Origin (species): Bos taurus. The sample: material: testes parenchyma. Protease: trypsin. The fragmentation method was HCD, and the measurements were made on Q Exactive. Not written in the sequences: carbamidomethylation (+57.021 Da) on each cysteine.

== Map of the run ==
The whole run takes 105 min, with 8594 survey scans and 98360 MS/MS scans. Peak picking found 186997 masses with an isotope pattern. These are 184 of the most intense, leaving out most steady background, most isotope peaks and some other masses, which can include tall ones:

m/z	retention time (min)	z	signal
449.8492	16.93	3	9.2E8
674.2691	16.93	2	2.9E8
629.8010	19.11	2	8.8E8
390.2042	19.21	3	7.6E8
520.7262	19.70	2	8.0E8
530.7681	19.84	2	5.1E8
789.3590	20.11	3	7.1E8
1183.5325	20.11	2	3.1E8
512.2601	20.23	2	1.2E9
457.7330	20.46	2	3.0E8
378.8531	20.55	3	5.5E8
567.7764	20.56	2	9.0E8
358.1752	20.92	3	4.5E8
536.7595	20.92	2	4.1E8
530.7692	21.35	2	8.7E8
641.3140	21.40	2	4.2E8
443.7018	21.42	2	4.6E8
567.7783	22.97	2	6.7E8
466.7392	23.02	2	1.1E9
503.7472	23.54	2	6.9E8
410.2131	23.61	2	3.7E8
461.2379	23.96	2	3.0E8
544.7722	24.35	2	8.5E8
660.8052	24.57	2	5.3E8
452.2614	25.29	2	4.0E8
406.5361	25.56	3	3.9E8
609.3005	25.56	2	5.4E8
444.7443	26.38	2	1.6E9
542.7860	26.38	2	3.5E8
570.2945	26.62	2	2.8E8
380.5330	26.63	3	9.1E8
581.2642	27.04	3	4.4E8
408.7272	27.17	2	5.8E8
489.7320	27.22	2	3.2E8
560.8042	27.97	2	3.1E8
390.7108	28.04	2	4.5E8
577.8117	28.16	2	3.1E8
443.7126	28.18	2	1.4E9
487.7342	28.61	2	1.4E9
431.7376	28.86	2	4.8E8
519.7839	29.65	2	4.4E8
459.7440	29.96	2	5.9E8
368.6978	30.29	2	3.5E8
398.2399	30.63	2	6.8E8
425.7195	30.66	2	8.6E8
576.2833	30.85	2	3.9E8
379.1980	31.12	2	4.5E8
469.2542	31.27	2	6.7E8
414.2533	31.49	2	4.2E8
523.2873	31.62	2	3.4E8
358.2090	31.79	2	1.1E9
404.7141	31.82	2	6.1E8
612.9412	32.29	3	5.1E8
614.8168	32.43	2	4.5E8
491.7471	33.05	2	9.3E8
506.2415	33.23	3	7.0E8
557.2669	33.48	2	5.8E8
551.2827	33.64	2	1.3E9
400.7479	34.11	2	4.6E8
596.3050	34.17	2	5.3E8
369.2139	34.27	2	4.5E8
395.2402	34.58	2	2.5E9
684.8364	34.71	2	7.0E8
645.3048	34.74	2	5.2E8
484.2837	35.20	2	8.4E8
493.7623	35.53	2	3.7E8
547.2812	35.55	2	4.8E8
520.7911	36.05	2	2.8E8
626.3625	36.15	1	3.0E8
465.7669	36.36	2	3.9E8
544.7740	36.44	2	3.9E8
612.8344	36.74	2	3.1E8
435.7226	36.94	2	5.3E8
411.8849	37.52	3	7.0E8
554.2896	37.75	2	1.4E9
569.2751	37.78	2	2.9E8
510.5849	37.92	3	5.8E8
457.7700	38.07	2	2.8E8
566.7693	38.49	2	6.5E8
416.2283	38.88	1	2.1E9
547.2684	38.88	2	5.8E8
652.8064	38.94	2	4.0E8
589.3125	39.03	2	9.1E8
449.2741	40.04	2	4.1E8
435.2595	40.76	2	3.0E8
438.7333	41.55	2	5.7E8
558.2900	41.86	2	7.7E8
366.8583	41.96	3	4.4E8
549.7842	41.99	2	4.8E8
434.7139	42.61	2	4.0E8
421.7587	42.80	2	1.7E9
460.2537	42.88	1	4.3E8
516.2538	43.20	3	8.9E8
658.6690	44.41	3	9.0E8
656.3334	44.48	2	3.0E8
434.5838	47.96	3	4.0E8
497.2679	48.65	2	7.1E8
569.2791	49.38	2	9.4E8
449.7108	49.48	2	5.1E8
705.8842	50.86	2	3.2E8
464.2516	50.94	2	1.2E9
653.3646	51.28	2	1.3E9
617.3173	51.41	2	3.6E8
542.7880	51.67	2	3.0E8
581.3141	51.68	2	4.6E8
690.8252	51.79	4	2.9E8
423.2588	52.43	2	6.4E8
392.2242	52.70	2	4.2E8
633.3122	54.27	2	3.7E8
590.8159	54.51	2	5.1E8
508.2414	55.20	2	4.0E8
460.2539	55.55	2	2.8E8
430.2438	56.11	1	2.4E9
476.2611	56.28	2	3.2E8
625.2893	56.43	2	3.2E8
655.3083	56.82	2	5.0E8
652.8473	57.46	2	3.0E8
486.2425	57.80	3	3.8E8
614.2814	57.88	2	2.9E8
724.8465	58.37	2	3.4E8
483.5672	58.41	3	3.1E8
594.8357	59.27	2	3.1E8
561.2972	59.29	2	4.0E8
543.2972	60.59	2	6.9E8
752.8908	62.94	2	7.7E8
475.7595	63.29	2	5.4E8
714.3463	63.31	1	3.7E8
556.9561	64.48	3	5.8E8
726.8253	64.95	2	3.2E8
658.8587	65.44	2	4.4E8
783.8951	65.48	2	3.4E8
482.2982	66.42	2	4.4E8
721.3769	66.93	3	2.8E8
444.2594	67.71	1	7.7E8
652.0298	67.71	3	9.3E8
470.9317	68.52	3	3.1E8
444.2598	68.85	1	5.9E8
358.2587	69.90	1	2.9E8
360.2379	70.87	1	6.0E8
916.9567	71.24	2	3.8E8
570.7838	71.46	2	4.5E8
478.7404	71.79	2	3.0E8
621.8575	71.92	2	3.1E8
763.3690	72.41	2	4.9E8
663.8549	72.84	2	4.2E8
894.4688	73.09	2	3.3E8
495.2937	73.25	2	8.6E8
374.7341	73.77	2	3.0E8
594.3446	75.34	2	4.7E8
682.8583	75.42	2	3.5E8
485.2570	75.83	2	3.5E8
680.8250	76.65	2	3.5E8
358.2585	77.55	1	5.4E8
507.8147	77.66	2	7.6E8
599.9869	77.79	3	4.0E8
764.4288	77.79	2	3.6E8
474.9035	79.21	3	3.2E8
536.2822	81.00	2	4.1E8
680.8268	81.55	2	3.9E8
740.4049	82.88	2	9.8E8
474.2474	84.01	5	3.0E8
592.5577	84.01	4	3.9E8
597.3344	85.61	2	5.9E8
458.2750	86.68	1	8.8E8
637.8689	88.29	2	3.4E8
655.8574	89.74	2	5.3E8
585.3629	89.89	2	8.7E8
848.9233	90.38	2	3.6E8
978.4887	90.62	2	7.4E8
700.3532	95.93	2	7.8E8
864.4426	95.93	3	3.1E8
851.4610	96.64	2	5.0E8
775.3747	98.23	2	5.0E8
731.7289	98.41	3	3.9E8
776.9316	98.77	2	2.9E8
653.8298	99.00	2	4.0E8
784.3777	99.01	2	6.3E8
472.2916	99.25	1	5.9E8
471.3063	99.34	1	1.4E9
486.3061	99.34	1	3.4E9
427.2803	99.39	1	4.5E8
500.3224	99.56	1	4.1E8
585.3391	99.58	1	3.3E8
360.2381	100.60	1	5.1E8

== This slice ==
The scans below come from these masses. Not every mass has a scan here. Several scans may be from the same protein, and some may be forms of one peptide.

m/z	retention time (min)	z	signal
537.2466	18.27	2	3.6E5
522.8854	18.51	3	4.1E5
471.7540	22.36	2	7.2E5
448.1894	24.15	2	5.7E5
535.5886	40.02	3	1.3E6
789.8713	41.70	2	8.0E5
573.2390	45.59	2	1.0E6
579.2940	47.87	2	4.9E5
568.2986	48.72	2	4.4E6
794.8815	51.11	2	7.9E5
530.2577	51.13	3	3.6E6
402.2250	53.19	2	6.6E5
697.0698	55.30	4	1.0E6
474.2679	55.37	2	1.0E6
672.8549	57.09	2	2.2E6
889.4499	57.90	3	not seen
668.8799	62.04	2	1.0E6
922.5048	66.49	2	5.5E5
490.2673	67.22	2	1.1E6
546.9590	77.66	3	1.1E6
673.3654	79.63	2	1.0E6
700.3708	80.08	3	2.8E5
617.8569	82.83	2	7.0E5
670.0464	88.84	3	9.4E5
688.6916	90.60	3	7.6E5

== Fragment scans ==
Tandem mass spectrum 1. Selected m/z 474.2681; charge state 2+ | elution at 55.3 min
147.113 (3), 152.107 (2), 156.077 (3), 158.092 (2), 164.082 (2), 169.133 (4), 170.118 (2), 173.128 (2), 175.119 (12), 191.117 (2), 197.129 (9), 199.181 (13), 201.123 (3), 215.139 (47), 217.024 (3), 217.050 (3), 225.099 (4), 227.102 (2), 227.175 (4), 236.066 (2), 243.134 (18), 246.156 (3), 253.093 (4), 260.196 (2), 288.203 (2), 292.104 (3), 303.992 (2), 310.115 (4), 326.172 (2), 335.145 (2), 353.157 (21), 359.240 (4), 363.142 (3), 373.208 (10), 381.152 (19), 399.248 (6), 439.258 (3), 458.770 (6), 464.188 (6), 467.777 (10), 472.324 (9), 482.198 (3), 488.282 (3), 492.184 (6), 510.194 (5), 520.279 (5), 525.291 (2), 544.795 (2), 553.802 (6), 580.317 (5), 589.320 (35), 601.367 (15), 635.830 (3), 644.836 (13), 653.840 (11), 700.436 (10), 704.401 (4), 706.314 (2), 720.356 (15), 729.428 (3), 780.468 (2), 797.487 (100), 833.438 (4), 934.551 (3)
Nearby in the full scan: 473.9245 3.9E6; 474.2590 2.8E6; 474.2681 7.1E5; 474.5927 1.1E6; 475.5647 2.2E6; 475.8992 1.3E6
Annotation:
y1 +R: 175.12
y4 +ALE: 488.28
y5 +L: 601.37
y6 +Q: 729.43
y1-NH3: 158.09
a2: 191.12
Assignment: FAQLALER (confidence 0.65); or LLAEFPEK picked at isotope +1 (confidence 0.15); or something else (confidence 0.20)

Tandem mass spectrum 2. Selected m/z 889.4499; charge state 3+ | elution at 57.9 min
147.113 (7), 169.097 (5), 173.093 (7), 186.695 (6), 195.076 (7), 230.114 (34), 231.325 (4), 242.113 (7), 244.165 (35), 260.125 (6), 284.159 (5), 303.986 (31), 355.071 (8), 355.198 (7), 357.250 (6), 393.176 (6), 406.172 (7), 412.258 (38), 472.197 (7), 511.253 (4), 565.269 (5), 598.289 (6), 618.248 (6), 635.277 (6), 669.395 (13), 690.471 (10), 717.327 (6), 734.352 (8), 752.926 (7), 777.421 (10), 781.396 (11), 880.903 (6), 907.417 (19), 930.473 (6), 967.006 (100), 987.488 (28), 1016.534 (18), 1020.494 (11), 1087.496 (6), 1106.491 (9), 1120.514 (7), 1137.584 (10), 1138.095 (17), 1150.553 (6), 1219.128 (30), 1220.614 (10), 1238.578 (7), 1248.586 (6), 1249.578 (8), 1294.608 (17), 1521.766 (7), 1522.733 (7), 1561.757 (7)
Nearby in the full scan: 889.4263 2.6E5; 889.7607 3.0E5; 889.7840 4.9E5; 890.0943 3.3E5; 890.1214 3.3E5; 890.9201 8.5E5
Annotation:
y1 +K: 147.11
y4 +PPA: 412.26
y14++: 752.93
y18++: 967.01
y19++ +V: 1016.53
y21++ +NQ: 1137.58
y22++ +Y: 1219.13
b2 +TQ: 230.11
b3 +Y: 393.18
b5 +NQ: 635.28
b6 +V: 734.35
b5-NH3: 618.25
b6-NH3: 717.33
internal AP: 169.10
internal VPS: 284.16
internal QYN: 406.17
internal PQSPT: 511.25
y21++ isotope: 1138.10
Assignment: TQYNQVPSEDLERAPQSPTLPPAK (confidence 0.90)
Further peaks fit a co-eluting peptide: TASISSSPSEGTPAVGSYGCTPQSLPK (3+, m/z 889.43): b2 173.09, y2 244.17, b3 260.13, y3 357.25, y6 669.40, y8 930.47, y9 987.49, y10 1150.55, y12 1294.61

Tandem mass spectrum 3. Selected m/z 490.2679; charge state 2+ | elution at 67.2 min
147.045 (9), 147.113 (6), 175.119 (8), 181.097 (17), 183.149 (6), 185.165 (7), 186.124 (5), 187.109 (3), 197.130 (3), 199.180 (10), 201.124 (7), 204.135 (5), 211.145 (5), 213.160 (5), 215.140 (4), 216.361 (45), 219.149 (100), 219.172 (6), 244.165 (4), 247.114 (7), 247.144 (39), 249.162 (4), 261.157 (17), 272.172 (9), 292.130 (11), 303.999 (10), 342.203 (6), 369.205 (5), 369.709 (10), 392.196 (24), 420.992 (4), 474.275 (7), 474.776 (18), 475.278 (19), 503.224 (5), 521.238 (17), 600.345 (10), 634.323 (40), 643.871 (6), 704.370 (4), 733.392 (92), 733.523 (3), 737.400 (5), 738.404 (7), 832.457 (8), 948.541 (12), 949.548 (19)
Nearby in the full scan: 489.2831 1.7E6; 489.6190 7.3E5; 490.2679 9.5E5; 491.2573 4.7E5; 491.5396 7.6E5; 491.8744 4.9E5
Annotation:
y1 +K: 147.11
y2 +G: 204.14
y3 +G: 261.16
y4 +M: 392.20
y5 +E: 521.24
y6 +L: 634.32
y7 +V: 733.39
y8 +V: 832.46
b2 +FV: 247.14
y2-H2O: 186.12
y2-NH3: 187.11
y5-H2O: 503.22
a2: 219.15
internal VL-CO: 185.17
internal VL: 213.16
internal VLE: 342.20
Assignment: FVVLEMGGK (confidence 0.99)

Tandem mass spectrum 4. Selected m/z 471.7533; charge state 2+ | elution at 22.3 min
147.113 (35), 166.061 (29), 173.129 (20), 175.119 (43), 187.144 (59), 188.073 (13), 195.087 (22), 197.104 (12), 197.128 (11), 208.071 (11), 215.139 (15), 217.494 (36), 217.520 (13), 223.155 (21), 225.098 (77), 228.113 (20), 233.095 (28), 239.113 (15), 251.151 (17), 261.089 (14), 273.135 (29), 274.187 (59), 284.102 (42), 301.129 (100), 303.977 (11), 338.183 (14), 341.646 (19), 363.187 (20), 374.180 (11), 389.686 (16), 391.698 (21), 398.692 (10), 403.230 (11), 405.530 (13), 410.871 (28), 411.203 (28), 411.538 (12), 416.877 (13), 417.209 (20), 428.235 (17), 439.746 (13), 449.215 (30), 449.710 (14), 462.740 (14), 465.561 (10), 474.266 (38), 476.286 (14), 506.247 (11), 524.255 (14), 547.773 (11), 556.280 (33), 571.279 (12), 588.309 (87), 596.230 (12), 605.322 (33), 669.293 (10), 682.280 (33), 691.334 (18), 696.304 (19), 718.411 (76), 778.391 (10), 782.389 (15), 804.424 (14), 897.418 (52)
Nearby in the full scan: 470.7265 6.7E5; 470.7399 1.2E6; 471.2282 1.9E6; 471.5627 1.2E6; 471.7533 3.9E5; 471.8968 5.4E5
Annotation:
y1 +R: 175.12
y4 +TLS: 476.29
y5 +E: 605.32
y6 +L: 718.41
y7++ +H: 428.24
b2 +SH: 225.10
b3 +L: 338.18
b4-H2O: 449.22
a2: 197.10
Assignment: SHLETLSR (confidence 0.99)

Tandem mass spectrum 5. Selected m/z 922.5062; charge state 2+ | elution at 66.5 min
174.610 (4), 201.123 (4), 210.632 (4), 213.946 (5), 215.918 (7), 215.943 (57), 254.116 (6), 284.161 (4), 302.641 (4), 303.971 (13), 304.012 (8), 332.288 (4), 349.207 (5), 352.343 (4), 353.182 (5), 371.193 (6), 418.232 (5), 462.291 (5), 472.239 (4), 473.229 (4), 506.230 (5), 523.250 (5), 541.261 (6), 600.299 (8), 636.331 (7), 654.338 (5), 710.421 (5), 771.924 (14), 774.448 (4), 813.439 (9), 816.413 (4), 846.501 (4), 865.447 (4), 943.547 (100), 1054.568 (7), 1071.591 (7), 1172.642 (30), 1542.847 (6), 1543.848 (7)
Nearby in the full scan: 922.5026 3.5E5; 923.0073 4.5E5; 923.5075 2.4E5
Annotation:
y3 +TTK: 349.21
y4 +L: 462.29
y8: 846.50
y9 +P: 943.55
y10 +Q: 1071.59
y11 +T: 1172.64
y15: 1542.85
y15++: 771.92
b2 +IS: 201.12
y10-NH3: 1054.57
y16-H2O++: 813.44
b3-H2O: 284.16
b7-H2O: 654.34
internal PSSV: 371.19
internal PSSVT: 472.24
internal PSSVTQ: 600.30
y15 isotope: 1543.85
Assignment: ISTPSSVTQPPSSLLTTK (confidence 0.90)

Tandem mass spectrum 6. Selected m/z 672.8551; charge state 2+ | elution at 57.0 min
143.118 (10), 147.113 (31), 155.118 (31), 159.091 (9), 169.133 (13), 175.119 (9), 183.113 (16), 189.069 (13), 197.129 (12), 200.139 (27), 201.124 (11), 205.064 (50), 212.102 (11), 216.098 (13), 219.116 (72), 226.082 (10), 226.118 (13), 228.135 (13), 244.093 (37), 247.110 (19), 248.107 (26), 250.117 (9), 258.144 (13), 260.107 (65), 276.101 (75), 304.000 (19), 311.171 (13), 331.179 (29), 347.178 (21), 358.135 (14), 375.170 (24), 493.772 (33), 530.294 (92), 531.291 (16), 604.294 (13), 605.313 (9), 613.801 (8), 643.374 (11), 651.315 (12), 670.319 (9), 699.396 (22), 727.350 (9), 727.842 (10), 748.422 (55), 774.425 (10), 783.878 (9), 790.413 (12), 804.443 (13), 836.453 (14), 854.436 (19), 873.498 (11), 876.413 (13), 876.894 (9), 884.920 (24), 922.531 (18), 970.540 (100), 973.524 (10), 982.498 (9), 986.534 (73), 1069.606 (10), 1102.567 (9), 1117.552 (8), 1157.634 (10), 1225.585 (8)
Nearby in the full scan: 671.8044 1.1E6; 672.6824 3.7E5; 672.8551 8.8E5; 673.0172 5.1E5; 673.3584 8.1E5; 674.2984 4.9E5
Annotation:
y1 +K: 147.11
y5: 530.29
y6 +I: 643.37
y7 +M: 774.43
y9 +PV: 970.54
y10 +V: 1069.61
b2 +M(+15.99)G: 205.06
b3 +A: 276.10
b4 +V: 375.17
b3-CH4SO: 212.10
b4-CH4SO: 311.17
a3: 248.11
internal GAV: 228.14
Assignment: M(+15.99)GAVPVMIPAQSK (confidence 0.95)

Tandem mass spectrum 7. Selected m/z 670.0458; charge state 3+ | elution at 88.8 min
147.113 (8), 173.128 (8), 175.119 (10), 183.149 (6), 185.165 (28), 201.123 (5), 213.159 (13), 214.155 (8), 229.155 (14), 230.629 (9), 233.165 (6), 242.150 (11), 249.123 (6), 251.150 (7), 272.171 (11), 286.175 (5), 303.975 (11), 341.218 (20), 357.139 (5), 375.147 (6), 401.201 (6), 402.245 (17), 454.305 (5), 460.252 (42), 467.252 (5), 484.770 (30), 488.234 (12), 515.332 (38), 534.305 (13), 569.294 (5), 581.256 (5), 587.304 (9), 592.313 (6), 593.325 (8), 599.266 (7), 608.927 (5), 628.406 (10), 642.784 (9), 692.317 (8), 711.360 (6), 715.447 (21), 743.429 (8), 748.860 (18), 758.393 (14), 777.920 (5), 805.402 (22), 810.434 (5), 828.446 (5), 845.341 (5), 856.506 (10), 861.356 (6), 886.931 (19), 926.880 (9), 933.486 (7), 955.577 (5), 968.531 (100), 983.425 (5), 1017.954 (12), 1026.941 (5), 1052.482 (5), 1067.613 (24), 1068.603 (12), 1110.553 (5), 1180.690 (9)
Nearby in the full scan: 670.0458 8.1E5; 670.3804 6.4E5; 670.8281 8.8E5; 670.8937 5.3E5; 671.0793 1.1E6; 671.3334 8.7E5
Annotation:
y1 +R: 175.12
y2 +P: 272.17
y6: 758.39
y8 +PI: 968.53
y8++: 484.77
y9 +V: 1067.61
y9++: 534.31
y10 +I: 1180.69
y14++: 777.92
b2 +VL: 213.16
b3 +Q: 341.22
b4 +L: 454.31
b8: 828.45
b8-H2O: 810.43
a2: 185.17
internal TAI: 286.18
internal DTAI: 401.20
Assignment: VLQLSDTAIVPISYHVPR (confidence 0.99)

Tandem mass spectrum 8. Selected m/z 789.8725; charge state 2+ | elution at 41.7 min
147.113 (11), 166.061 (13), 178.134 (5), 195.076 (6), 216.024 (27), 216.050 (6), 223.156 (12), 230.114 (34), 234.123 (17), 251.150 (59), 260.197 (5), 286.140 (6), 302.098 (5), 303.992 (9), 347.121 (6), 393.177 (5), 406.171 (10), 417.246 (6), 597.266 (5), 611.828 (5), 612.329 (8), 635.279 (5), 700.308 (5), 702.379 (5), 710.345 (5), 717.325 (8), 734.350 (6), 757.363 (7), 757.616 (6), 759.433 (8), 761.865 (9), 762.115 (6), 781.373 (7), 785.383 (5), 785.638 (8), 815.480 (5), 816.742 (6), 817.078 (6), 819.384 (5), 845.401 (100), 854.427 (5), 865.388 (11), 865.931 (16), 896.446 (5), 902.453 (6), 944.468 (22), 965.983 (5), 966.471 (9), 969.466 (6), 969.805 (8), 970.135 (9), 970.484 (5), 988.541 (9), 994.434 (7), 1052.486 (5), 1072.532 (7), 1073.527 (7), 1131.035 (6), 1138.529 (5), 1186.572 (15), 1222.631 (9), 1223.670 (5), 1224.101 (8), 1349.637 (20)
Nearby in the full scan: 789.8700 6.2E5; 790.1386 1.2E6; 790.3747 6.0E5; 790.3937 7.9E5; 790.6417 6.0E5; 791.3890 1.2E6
Relative to scan 2, the neutral mass is about 1087.60 Da lighter. Recurring here: that scan's b2, b3, b5 and b6.
Annotation:
y3 +LER: 417.25
y7: 845.40
y8 +V: 944.47
y9 +Q: 1072.53
y10 +N: 1186.57
y11 +Y: 1349.64
b2 +TQ: 230.11
b3 +Y: 393.18
b5 +NQ: 635.28
b6 +V: 734.35
b6-NH3: 717.33
internal QYN: 406.17
y9 isotope: 1073.53
Assignment: TQYNQVPSEDLER (confidence 0.99)

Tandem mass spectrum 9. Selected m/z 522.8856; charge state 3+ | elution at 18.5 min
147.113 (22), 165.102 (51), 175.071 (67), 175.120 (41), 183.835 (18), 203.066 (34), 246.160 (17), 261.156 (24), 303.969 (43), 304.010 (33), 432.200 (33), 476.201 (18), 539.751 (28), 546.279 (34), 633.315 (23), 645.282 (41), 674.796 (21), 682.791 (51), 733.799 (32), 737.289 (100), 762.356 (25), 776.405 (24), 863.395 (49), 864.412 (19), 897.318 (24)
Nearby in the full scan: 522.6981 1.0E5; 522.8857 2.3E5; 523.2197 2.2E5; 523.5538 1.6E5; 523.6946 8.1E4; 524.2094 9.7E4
Annotation:
y1 +R: 175.12
y4 +HSF: 546.28
y5 +S: 633.32
y6 +E: 762.36
y7 +T: 863.40
y7++: 432.20
y9++ +SQ: 539.75
y12++ +GDN: 682.79
b2 +DS: 203.07
y11-H2O++: 645.28
a2: 175.07
Assignment: DSGDNSQTESHSFR (confidence 0.99)

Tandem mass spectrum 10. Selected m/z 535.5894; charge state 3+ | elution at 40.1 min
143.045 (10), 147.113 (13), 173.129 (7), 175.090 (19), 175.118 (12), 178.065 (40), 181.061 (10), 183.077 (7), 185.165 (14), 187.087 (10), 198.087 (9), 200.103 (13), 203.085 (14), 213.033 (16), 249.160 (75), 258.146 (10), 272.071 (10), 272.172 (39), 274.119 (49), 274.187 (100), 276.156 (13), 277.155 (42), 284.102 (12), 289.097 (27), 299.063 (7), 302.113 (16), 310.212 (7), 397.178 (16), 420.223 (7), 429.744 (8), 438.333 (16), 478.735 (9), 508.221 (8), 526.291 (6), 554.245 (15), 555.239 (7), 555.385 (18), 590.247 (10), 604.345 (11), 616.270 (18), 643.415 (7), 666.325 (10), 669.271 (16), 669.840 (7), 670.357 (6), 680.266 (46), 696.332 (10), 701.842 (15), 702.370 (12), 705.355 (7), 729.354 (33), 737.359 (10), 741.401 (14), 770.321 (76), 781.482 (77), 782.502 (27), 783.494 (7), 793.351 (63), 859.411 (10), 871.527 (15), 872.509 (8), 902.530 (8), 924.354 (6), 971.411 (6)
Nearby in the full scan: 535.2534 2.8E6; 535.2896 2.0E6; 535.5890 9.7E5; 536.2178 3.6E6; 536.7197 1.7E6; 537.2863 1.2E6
Annotation:
y1 +R: 175.12
y4 +STG: 420.22
y6 +AL: 604.35
y7 +H: 741.40
y12++: 666.33
y13++ +A: 701.84
y14++ +A: 737.36
b2 +MA: 203.09
b3 +A: 274.12
y5-H2O++: 258.15
y13-CH4SO++: 669.84
a2: 175.09
Assignment: MAASNM(+15.99)ELHALSTGR (confidence 0.90)

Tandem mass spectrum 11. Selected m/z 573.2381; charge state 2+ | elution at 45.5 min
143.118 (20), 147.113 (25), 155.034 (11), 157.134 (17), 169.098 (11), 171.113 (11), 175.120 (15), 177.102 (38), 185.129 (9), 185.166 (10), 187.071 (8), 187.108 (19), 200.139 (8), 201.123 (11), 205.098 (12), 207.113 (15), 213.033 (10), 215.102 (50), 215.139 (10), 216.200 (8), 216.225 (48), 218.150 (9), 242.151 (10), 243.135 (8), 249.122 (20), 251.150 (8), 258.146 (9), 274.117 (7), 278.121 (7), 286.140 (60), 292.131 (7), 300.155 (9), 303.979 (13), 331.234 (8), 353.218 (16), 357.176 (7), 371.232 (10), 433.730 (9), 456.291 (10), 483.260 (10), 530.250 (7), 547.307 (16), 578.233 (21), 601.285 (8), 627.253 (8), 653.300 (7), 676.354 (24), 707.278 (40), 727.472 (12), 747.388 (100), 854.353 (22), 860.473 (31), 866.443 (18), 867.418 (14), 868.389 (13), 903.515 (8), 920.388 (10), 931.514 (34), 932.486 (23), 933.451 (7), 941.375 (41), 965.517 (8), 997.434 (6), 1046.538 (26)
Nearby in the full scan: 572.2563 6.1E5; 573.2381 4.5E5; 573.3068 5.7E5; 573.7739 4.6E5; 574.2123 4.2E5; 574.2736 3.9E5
Annotation:
y1 +R: 175.12
y4 +NCE: 578.23
y5 +E: 707.28
y6 +F: 854.35
y7 +S: 941.38
b2 +GF: 205.10
b3 +S: 292.13
b3-H2O: 274.12
a2: 177.10
Assignment: GFSFENCER (confidence 0.99)
Further peaks fit a co-eluting peptide: VDAIAETDLAK (2+, m/z 573.31): y1 147.11, b2 215.10, y2 218.15, b3 286.14, y3 331.23, y5 547.31, y6 676.35, y7 747.39, y8 860.47, y9 931.51, y10 1046.54

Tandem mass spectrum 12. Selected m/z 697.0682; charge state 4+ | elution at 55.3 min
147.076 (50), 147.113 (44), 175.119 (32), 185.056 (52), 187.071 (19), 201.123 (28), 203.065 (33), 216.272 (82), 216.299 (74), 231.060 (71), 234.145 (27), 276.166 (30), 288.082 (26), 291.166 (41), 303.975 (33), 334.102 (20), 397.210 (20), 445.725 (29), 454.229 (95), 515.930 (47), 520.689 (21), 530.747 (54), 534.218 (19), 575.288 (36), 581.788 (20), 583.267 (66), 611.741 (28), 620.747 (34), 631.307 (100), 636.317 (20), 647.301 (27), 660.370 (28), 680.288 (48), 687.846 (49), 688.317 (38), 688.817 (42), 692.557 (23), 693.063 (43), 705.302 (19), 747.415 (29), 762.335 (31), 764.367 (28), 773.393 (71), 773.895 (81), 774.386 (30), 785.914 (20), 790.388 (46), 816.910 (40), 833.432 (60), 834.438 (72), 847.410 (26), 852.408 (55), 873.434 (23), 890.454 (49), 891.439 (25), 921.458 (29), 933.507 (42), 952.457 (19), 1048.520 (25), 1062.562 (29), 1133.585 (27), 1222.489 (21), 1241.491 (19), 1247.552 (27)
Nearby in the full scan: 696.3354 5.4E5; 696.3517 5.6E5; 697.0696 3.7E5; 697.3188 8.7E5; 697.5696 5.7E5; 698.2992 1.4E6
Annotation:
y1 +K: 147.11
y5: 660.37
y7 +TE: 890.45
y7++: 445.73
y9 +GT: 1048.52
y10++ +T: 575.29
y14++: 773.39
y14+++: 515.93
y15++ +S: 816.91
y16++ +L: 873.43
y21+++: 790.39
y23+++ +GE: 852.41
b2 +DD: 231.06
b3 +G: 288.08
b9++: 520.69
b11++ +LS: 620.75
y11-NH3: 1247.55
b11-H2O: 1222.49
b11-H2O++: 611.74
a2: 203.07
precursor-H2O++++: 692.56
internal PALD: 397.21
y14++ isotope: 773.90
Assignment: DDGEFSHHDLSPALDTGTTEEDRLK (confidence 0.90)

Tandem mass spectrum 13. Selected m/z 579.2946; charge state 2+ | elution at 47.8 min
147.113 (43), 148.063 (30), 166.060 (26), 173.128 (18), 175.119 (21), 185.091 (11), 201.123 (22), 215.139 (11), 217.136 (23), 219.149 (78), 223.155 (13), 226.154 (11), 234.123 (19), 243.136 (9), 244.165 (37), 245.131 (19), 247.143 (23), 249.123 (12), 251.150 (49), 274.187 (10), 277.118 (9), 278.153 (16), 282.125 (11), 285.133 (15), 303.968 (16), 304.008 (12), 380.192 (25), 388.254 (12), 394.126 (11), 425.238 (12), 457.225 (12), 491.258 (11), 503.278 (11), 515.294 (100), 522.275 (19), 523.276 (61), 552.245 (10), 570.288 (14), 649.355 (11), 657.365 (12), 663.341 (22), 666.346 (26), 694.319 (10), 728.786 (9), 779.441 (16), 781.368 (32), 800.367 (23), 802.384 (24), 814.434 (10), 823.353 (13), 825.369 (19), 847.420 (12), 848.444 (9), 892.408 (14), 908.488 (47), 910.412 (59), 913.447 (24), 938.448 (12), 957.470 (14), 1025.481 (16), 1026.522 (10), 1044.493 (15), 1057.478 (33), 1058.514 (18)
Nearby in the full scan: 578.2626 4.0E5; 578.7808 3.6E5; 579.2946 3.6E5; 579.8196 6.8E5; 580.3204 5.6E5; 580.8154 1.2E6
Annotation:
y1 +K: 147.11
y5: 657.37
y8 +GNE: 957.47
y9 +S: 1044.49
b2 +LS: 201.12
b8: 910.41
b8-H2O: 892.41
a2: 173.13
precursor-H2O++: 570.29
Assignment: LSGNEYVFTK (confidence 0.98)

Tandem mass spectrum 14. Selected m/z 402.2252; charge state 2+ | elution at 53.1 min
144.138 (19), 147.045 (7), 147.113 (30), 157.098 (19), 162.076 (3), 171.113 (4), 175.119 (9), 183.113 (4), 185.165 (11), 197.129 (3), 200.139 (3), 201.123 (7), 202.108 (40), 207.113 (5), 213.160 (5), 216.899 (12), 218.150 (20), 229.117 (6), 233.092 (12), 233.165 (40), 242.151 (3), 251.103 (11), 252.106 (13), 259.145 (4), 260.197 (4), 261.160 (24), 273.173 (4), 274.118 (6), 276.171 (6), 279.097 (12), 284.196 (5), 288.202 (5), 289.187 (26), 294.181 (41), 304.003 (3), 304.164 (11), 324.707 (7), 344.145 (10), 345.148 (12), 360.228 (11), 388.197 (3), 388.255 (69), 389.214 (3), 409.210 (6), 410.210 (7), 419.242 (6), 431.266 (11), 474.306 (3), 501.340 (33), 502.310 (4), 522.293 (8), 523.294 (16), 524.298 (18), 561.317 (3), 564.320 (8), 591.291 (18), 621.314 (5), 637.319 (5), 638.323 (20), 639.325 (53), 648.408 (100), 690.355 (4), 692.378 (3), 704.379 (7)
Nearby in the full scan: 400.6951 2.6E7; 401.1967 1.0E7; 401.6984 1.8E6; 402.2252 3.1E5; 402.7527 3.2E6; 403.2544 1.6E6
Annotation:
y1 +K: 147.11
y3 +GG: 261.16
y4 +V: 360.23
y5 +A: 431.27
y6 +C: 591.29
y7 +L: 704.38
b2 +VL: 213.16
b7-H2O: 639.33
a2: 185.17
Assignment: VLCAVGGK (confidence 0.99)
Further peaks fit a co-eluting peptide: GVFIVAAK (2+, m/z 402.75): b2 157.10, y2 218.15, y3 289.19, b3 304.16, y4 388.26, y5 501.34, y6 648.41

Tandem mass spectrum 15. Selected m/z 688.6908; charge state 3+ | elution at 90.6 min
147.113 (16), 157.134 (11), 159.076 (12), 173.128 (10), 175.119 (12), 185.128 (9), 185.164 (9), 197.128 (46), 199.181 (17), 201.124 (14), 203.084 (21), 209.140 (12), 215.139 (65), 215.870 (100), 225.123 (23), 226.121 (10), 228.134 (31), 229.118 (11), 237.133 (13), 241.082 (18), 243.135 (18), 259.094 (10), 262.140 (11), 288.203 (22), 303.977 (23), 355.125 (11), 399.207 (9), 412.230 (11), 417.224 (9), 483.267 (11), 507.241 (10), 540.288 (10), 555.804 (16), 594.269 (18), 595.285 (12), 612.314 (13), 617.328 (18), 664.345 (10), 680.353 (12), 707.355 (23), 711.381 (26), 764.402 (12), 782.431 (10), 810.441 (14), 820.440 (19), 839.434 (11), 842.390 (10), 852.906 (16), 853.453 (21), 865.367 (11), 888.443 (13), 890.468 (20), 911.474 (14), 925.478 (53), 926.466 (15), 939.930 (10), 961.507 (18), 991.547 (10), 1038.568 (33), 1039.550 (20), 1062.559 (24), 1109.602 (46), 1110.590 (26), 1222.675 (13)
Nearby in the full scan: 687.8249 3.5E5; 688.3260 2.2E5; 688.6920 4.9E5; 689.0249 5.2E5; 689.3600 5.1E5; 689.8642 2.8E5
Annotation:
y1 +K: 147.11
y3 +HQ: 412.23
y4 +A: 483.27
y5 +E: 612.31
y6 +V: 711.38
y7 +V: 810.44
y8 +D: 925.48
y9 +I: 1038.57
y10 +A: 1109.60
y11 +I: 1222.68
y14++ +NLN: 782.43
y16++ +EE: 911.47
b2 +EL: 243.14
b7: 842.39
y5-NH3: 595.29
b2-H2O: 225.12
a2: 215.14
Assignment: ELEENLNIAIDVVEAHQK (confidence 0.99)

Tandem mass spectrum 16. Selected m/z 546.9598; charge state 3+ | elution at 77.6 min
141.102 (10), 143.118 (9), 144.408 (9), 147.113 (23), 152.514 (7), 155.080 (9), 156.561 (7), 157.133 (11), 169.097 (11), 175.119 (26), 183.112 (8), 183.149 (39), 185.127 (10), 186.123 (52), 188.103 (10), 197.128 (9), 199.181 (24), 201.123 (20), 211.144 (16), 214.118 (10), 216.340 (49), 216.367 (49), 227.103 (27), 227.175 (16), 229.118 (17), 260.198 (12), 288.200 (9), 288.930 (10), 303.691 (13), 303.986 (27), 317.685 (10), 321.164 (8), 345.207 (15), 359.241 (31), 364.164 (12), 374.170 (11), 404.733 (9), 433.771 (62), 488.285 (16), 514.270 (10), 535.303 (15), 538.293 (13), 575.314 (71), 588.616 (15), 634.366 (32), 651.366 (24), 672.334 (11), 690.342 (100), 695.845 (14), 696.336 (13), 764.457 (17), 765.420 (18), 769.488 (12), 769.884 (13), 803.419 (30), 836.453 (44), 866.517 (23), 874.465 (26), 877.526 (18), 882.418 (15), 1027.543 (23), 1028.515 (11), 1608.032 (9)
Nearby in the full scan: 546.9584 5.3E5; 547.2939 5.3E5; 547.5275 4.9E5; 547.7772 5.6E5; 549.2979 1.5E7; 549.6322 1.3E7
Annotation:
y1 +R: 175.12
y2 +L: 288.20
y3 +A: 359.24
y4 +E: 488.29
y5 +S: 575.31
y6 +D: 690.34
y7 +L: 803.42
y8 +A: 874.47
b5: 535.30
b6 +V: 634.37
b6++: 317.69
b7 +M: 765.42
b8 +A: 836.45
y6-H2O: 672.33
Assignment: GVLHQVMALDSEALR (confidence 0.99)

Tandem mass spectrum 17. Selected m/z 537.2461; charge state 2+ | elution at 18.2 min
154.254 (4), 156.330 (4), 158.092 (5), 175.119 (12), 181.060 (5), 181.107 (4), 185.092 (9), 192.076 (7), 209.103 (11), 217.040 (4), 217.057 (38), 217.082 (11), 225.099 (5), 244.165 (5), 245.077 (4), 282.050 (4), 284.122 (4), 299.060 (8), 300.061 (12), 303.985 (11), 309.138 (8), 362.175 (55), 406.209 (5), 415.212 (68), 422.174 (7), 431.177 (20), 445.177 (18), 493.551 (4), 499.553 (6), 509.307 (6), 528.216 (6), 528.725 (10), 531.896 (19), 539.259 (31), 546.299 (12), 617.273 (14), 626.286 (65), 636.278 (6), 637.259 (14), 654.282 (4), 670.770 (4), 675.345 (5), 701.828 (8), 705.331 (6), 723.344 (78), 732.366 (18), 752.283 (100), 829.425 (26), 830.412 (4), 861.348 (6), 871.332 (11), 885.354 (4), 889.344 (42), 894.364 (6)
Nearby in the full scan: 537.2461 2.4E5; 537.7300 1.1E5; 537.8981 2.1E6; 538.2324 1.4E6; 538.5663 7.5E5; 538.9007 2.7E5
Annotation:
y1 +R: 175.12
y6: 546.30
y7 +E: 675.35
y8 +G: 732.37
y9 +P: 829.43
y9++: 415.21
b2 +DE: 245.08
y1-NH3: 158.09
y9-H2O++: 406.21
a2: 217.08
internal EPG: 284.12
Assignment: DEPGEGSGVAR (confidence 0.99)

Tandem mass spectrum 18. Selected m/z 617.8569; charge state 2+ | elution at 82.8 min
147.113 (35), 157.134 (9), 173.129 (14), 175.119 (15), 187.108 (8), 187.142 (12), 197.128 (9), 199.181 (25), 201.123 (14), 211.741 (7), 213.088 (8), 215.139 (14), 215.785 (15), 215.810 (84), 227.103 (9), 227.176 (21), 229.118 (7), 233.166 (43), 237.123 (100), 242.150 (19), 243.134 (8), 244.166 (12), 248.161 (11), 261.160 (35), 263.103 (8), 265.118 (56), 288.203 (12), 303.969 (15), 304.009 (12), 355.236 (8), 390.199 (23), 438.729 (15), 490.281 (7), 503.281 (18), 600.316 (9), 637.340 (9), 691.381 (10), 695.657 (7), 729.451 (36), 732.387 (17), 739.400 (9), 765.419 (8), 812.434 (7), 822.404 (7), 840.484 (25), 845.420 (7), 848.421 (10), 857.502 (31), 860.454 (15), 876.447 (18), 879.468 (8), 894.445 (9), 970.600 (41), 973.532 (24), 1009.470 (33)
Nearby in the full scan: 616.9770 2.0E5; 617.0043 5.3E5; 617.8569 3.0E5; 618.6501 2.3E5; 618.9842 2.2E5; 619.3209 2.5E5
Annotation:
y1 +K: 147.11
y3 +NE: 390.20
y4 +I: 503.28
y6 +LL: 729.45
y7 +Q: 857.50
y8 +I: 970.60
b2 +TY: 265.12
y7-NH3: 840.48
a2: 237.12
internal IQL: 355.24
Assignment: TYIQLLINEK (confidence 0.99)

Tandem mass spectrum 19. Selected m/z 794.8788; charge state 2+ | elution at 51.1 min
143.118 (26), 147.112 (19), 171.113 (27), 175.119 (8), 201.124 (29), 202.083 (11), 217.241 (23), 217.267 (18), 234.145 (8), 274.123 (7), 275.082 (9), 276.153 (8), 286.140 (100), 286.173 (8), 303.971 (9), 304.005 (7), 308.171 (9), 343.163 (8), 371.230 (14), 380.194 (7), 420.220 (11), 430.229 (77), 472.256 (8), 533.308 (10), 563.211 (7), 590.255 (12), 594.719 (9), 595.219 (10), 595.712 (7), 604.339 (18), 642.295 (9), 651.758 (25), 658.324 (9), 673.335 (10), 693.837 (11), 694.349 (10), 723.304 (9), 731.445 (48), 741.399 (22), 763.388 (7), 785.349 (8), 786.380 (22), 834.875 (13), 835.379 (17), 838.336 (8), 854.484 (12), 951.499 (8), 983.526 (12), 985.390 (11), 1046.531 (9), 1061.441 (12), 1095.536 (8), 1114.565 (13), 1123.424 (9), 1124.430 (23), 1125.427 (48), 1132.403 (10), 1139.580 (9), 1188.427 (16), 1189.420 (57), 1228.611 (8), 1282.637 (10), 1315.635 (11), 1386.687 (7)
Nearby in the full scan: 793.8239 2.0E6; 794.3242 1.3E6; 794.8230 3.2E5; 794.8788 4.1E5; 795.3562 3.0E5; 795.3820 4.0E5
Compared with scan 10, this peptide measures about 16.00 Da lighter. Shared peaks include that scan's b3, y1, y4, y6 and y7. Moved by the same mass, divided by the ion's charge: that scan's y12++ to 658.32, y13++ to 693.84.
Annotation:
y1 +R: 175.12
y4 +STG: 420.22
y5 +L: 533.31
y6 +A: 604.34
y7 +H: 741.40
y8 +L: 854.48
y9 +E: 983.53
y10 +M: 1114.57
y11 +N: 1228.61
y12 +S: 1315.64
y12++: 658.32
y13 +A: 1386.69
y13++: 693.84
b3 +MAA: 274.12
Assignment: MAASNMELHALSTGR (confidence 0.99)

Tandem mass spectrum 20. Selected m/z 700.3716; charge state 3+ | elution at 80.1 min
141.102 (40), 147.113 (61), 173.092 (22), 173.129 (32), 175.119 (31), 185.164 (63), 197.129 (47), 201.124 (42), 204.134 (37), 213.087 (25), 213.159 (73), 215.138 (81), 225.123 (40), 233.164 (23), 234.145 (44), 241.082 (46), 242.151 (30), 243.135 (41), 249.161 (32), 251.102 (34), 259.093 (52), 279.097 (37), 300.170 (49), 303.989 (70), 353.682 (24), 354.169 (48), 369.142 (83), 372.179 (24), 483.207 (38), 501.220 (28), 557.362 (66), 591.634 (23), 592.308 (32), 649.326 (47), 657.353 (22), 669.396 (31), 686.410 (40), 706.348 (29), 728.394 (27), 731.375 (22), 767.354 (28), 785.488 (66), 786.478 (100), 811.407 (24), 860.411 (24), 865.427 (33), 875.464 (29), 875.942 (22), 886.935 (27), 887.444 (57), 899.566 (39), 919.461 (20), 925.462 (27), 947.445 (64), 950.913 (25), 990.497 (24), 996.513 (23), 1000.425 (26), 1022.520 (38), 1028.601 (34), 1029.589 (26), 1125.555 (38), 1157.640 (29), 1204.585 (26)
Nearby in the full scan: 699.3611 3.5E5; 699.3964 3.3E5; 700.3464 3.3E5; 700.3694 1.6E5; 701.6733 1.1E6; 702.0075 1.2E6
Annotation:
y1 +R: 175.12
y6: 731.38
y7 +E: 860.41
y8 +S: 947.45
y11 +SGL: 1204.59
b2 +TA: 173.09
Assignment: TAAPVITLQSGLSEDEALQR (confidence 0.90)

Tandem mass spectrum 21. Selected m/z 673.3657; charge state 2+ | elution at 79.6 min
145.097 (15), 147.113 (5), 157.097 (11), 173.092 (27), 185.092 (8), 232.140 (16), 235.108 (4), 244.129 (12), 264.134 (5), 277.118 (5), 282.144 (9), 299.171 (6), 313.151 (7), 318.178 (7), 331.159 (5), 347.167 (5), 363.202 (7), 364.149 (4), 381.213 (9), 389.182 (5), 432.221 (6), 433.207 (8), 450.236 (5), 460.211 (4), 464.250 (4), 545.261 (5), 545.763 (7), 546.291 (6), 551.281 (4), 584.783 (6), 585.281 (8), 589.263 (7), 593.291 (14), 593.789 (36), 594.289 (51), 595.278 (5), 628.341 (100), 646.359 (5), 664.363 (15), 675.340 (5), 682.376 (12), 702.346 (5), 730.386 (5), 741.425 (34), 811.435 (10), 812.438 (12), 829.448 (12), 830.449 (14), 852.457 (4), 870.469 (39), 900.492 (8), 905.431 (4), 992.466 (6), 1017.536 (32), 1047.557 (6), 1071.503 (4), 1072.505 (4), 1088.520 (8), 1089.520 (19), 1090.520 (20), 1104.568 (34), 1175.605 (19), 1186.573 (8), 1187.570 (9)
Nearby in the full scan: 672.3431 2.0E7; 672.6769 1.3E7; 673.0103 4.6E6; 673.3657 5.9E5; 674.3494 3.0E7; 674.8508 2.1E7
Annotation:
y8: 900.49
y9 +F: 1047.56
b3 +QGL: 299.17
b7: 730.39
b3-NH3: 282.14
precursor-H2O++: 664.36
Assignment: QGLFGLNEAQLR (confidence 0.90)
Further peaks fit a co-eluting peptide: TAASFELPALDGR (2+, m/z 674.35): b2 173.09, y2 232.14, b3 244.13, b4 331.16, y3 347.17, y6 628.34, y7 741.43, y8 870.47, y9 1017.54, y10 1104.57, y11 1175.61

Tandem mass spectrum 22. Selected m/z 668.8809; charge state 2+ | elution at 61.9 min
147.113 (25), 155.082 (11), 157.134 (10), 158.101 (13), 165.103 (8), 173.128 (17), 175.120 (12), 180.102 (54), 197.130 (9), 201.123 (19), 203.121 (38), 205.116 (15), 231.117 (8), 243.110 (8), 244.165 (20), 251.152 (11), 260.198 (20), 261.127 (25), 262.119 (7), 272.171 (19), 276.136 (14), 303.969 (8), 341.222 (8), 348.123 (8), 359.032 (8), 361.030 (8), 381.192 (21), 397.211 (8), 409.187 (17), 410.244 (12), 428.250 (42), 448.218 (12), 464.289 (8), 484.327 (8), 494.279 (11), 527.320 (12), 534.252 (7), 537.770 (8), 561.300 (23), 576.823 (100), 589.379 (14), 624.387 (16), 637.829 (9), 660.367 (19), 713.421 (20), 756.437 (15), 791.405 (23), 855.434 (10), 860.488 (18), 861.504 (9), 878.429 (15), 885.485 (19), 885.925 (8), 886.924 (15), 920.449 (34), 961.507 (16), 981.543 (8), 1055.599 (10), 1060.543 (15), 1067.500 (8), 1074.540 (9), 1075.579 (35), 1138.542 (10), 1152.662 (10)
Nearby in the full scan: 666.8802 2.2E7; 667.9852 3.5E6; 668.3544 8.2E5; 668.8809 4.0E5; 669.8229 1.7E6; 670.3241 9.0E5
Annotation:
y1 +R: 175.12
y2 +P: 272.17
y4 +VI: 484.33
y7 +NSA: 756.44
y8 +E: 885.49
y10 +GL: 1055.60
y11 +P: 1152.66
y11++: 576.82
y6-H2O: 624.39
y9-NH3: 981.54
a2: 157.13
precursor-NH3++: 660.37
internal PGLE: 397.21
Assignment: LAPGLENSAVIPR (confidence 0.99)
Further peaks fit a co-eluting peptide: IM(+15.99)NTFSVVPSPK (2+, m/z 668.35): y1 147.11, y2 244.17, b2 261.13, y4 428.25, y5 527.32, y7 713.42, y8 860.49, y10 1075.58

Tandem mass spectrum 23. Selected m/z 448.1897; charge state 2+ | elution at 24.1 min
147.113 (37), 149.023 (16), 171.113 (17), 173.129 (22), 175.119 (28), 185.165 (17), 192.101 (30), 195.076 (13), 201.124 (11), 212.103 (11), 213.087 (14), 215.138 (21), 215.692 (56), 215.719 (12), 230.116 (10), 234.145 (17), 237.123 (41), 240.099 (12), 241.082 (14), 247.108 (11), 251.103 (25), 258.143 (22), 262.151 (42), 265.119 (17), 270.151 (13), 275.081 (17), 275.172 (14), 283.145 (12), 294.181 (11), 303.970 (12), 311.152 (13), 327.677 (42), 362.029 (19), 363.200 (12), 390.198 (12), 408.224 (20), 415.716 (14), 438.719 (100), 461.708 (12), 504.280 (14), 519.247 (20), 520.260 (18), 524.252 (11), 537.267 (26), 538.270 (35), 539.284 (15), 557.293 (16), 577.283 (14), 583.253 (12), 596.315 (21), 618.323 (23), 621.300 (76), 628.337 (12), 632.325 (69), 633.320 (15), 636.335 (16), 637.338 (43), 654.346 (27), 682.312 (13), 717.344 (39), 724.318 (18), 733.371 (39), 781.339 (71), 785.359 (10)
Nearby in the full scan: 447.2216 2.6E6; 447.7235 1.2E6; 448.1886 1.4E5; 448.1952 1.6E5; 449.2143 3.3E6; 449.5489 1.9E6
Annotation:
y1 +R: 175.12
y2 +S: 262.15
y4 +FD: 524.25
y5 +P: 621.30
y5++: 311.15
b2 +NC: 275.08
Assignment: NCPFDSR (confidence 0.98)

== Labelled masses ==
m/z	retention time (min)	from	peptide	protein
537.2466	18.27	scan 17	DEPGEGSGVAR	UBR5
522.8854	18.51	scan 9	DSGDNSQTESHSFR	PDE8B
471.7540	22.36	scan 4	SHLETLSR	MPHOSPH8
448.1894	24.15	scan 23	NCPFDSR	ZC3HAV1
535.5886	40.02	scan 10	MAASNM(+15.99)ELHALSTGR	PSMB10
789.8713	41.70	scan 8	TQYNQVPSEDLER	CXADR
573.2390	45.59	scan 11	GFSFENCER	PSMB10
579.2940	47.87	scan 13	LSGNEYVFTK	PDE8B
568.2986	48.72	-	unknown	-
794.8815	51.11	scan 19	MAASNMELHALSTGR	PSMB10
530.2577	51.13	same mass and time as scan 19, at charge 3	MAASNMELHALSTGR	PSMB10
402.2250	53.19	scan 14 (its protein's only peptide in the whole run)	VLCAVGGK	KLHL28 (rests on one peptide)
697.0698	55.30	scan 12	DDGEFSHHDLSPALDTGTTEEDRLK	NUP107
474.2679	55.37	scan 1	FAQLALER (uncertain)	UBR5, if the peptide is right
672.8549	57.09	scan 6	M(+15.99)GAVPVMIPAQSK	CXADR
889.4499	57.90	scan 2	TQYNQVPSEDLERAPQSPTLPPAK	CXADR
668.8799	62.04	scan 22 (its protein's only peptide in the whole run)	LAPGLENSAVIPR	Interferon induced protein with tetratricopeptide repeats 1 (F1MM71) (rests on one peptide)
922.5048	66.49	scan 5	ISTPSSVTQPPSSLLTTK	ZC3HAV1
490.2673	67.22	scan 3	FVVLEMGGK	ZC3HAV1
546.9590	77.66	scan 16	GVLHQVMALDSEALR	DNAJC11
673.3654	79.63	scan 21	QGLFGLNEAQLR	ZC3HAV1L
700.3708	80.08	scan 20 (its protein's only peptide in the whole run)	TAAPVITLQSGLSEDEALQR	ZFAND2B (rests on one peptide)
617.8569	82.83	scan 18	TYIQLLINEK	NUP107
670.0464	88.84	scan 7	VLQLSDTAIVPISYHVPR	CORO7
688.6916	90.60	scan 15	ELEENLNIAIDVVEAHQK	ATXN10

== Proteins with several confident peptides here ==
- Scans 2, 6 and 8: 3 peptides of Coxsackievirus and adenovirus receptor homolog (CXADR, Q8WMV3). These scans cover residues 316-339 and 348-360 of its 365 residues.
- Scans 3, 5 and 23: 3 peptides of Zinc finger CCCH-type containing, antiviral 1 (ZC3HAV1, E1BCF8). These scans cover residues 49-57, 580-597 and 820-826 of its 896 residues.
- Scans 9 and 13: 2 peptides of Phosphodiesterase (PDE8B, A0A3Q1M5L1). These scans cover residues 396-409 and 516-525 of its 885 residues.
- Scans 10, 11 and 19: 2 peptides of Proteasome subunit beta type-10 (PSMB10, Q3T0T1). These scans cover residues 11-19 and 97-111 of its 273 residues.
- Scans 12 and 18: 2 peptides of Nuclear pore complex protein (NUP107, E1BDU0). These scans cover residues 575-584 and 647-671 of its 925 residues.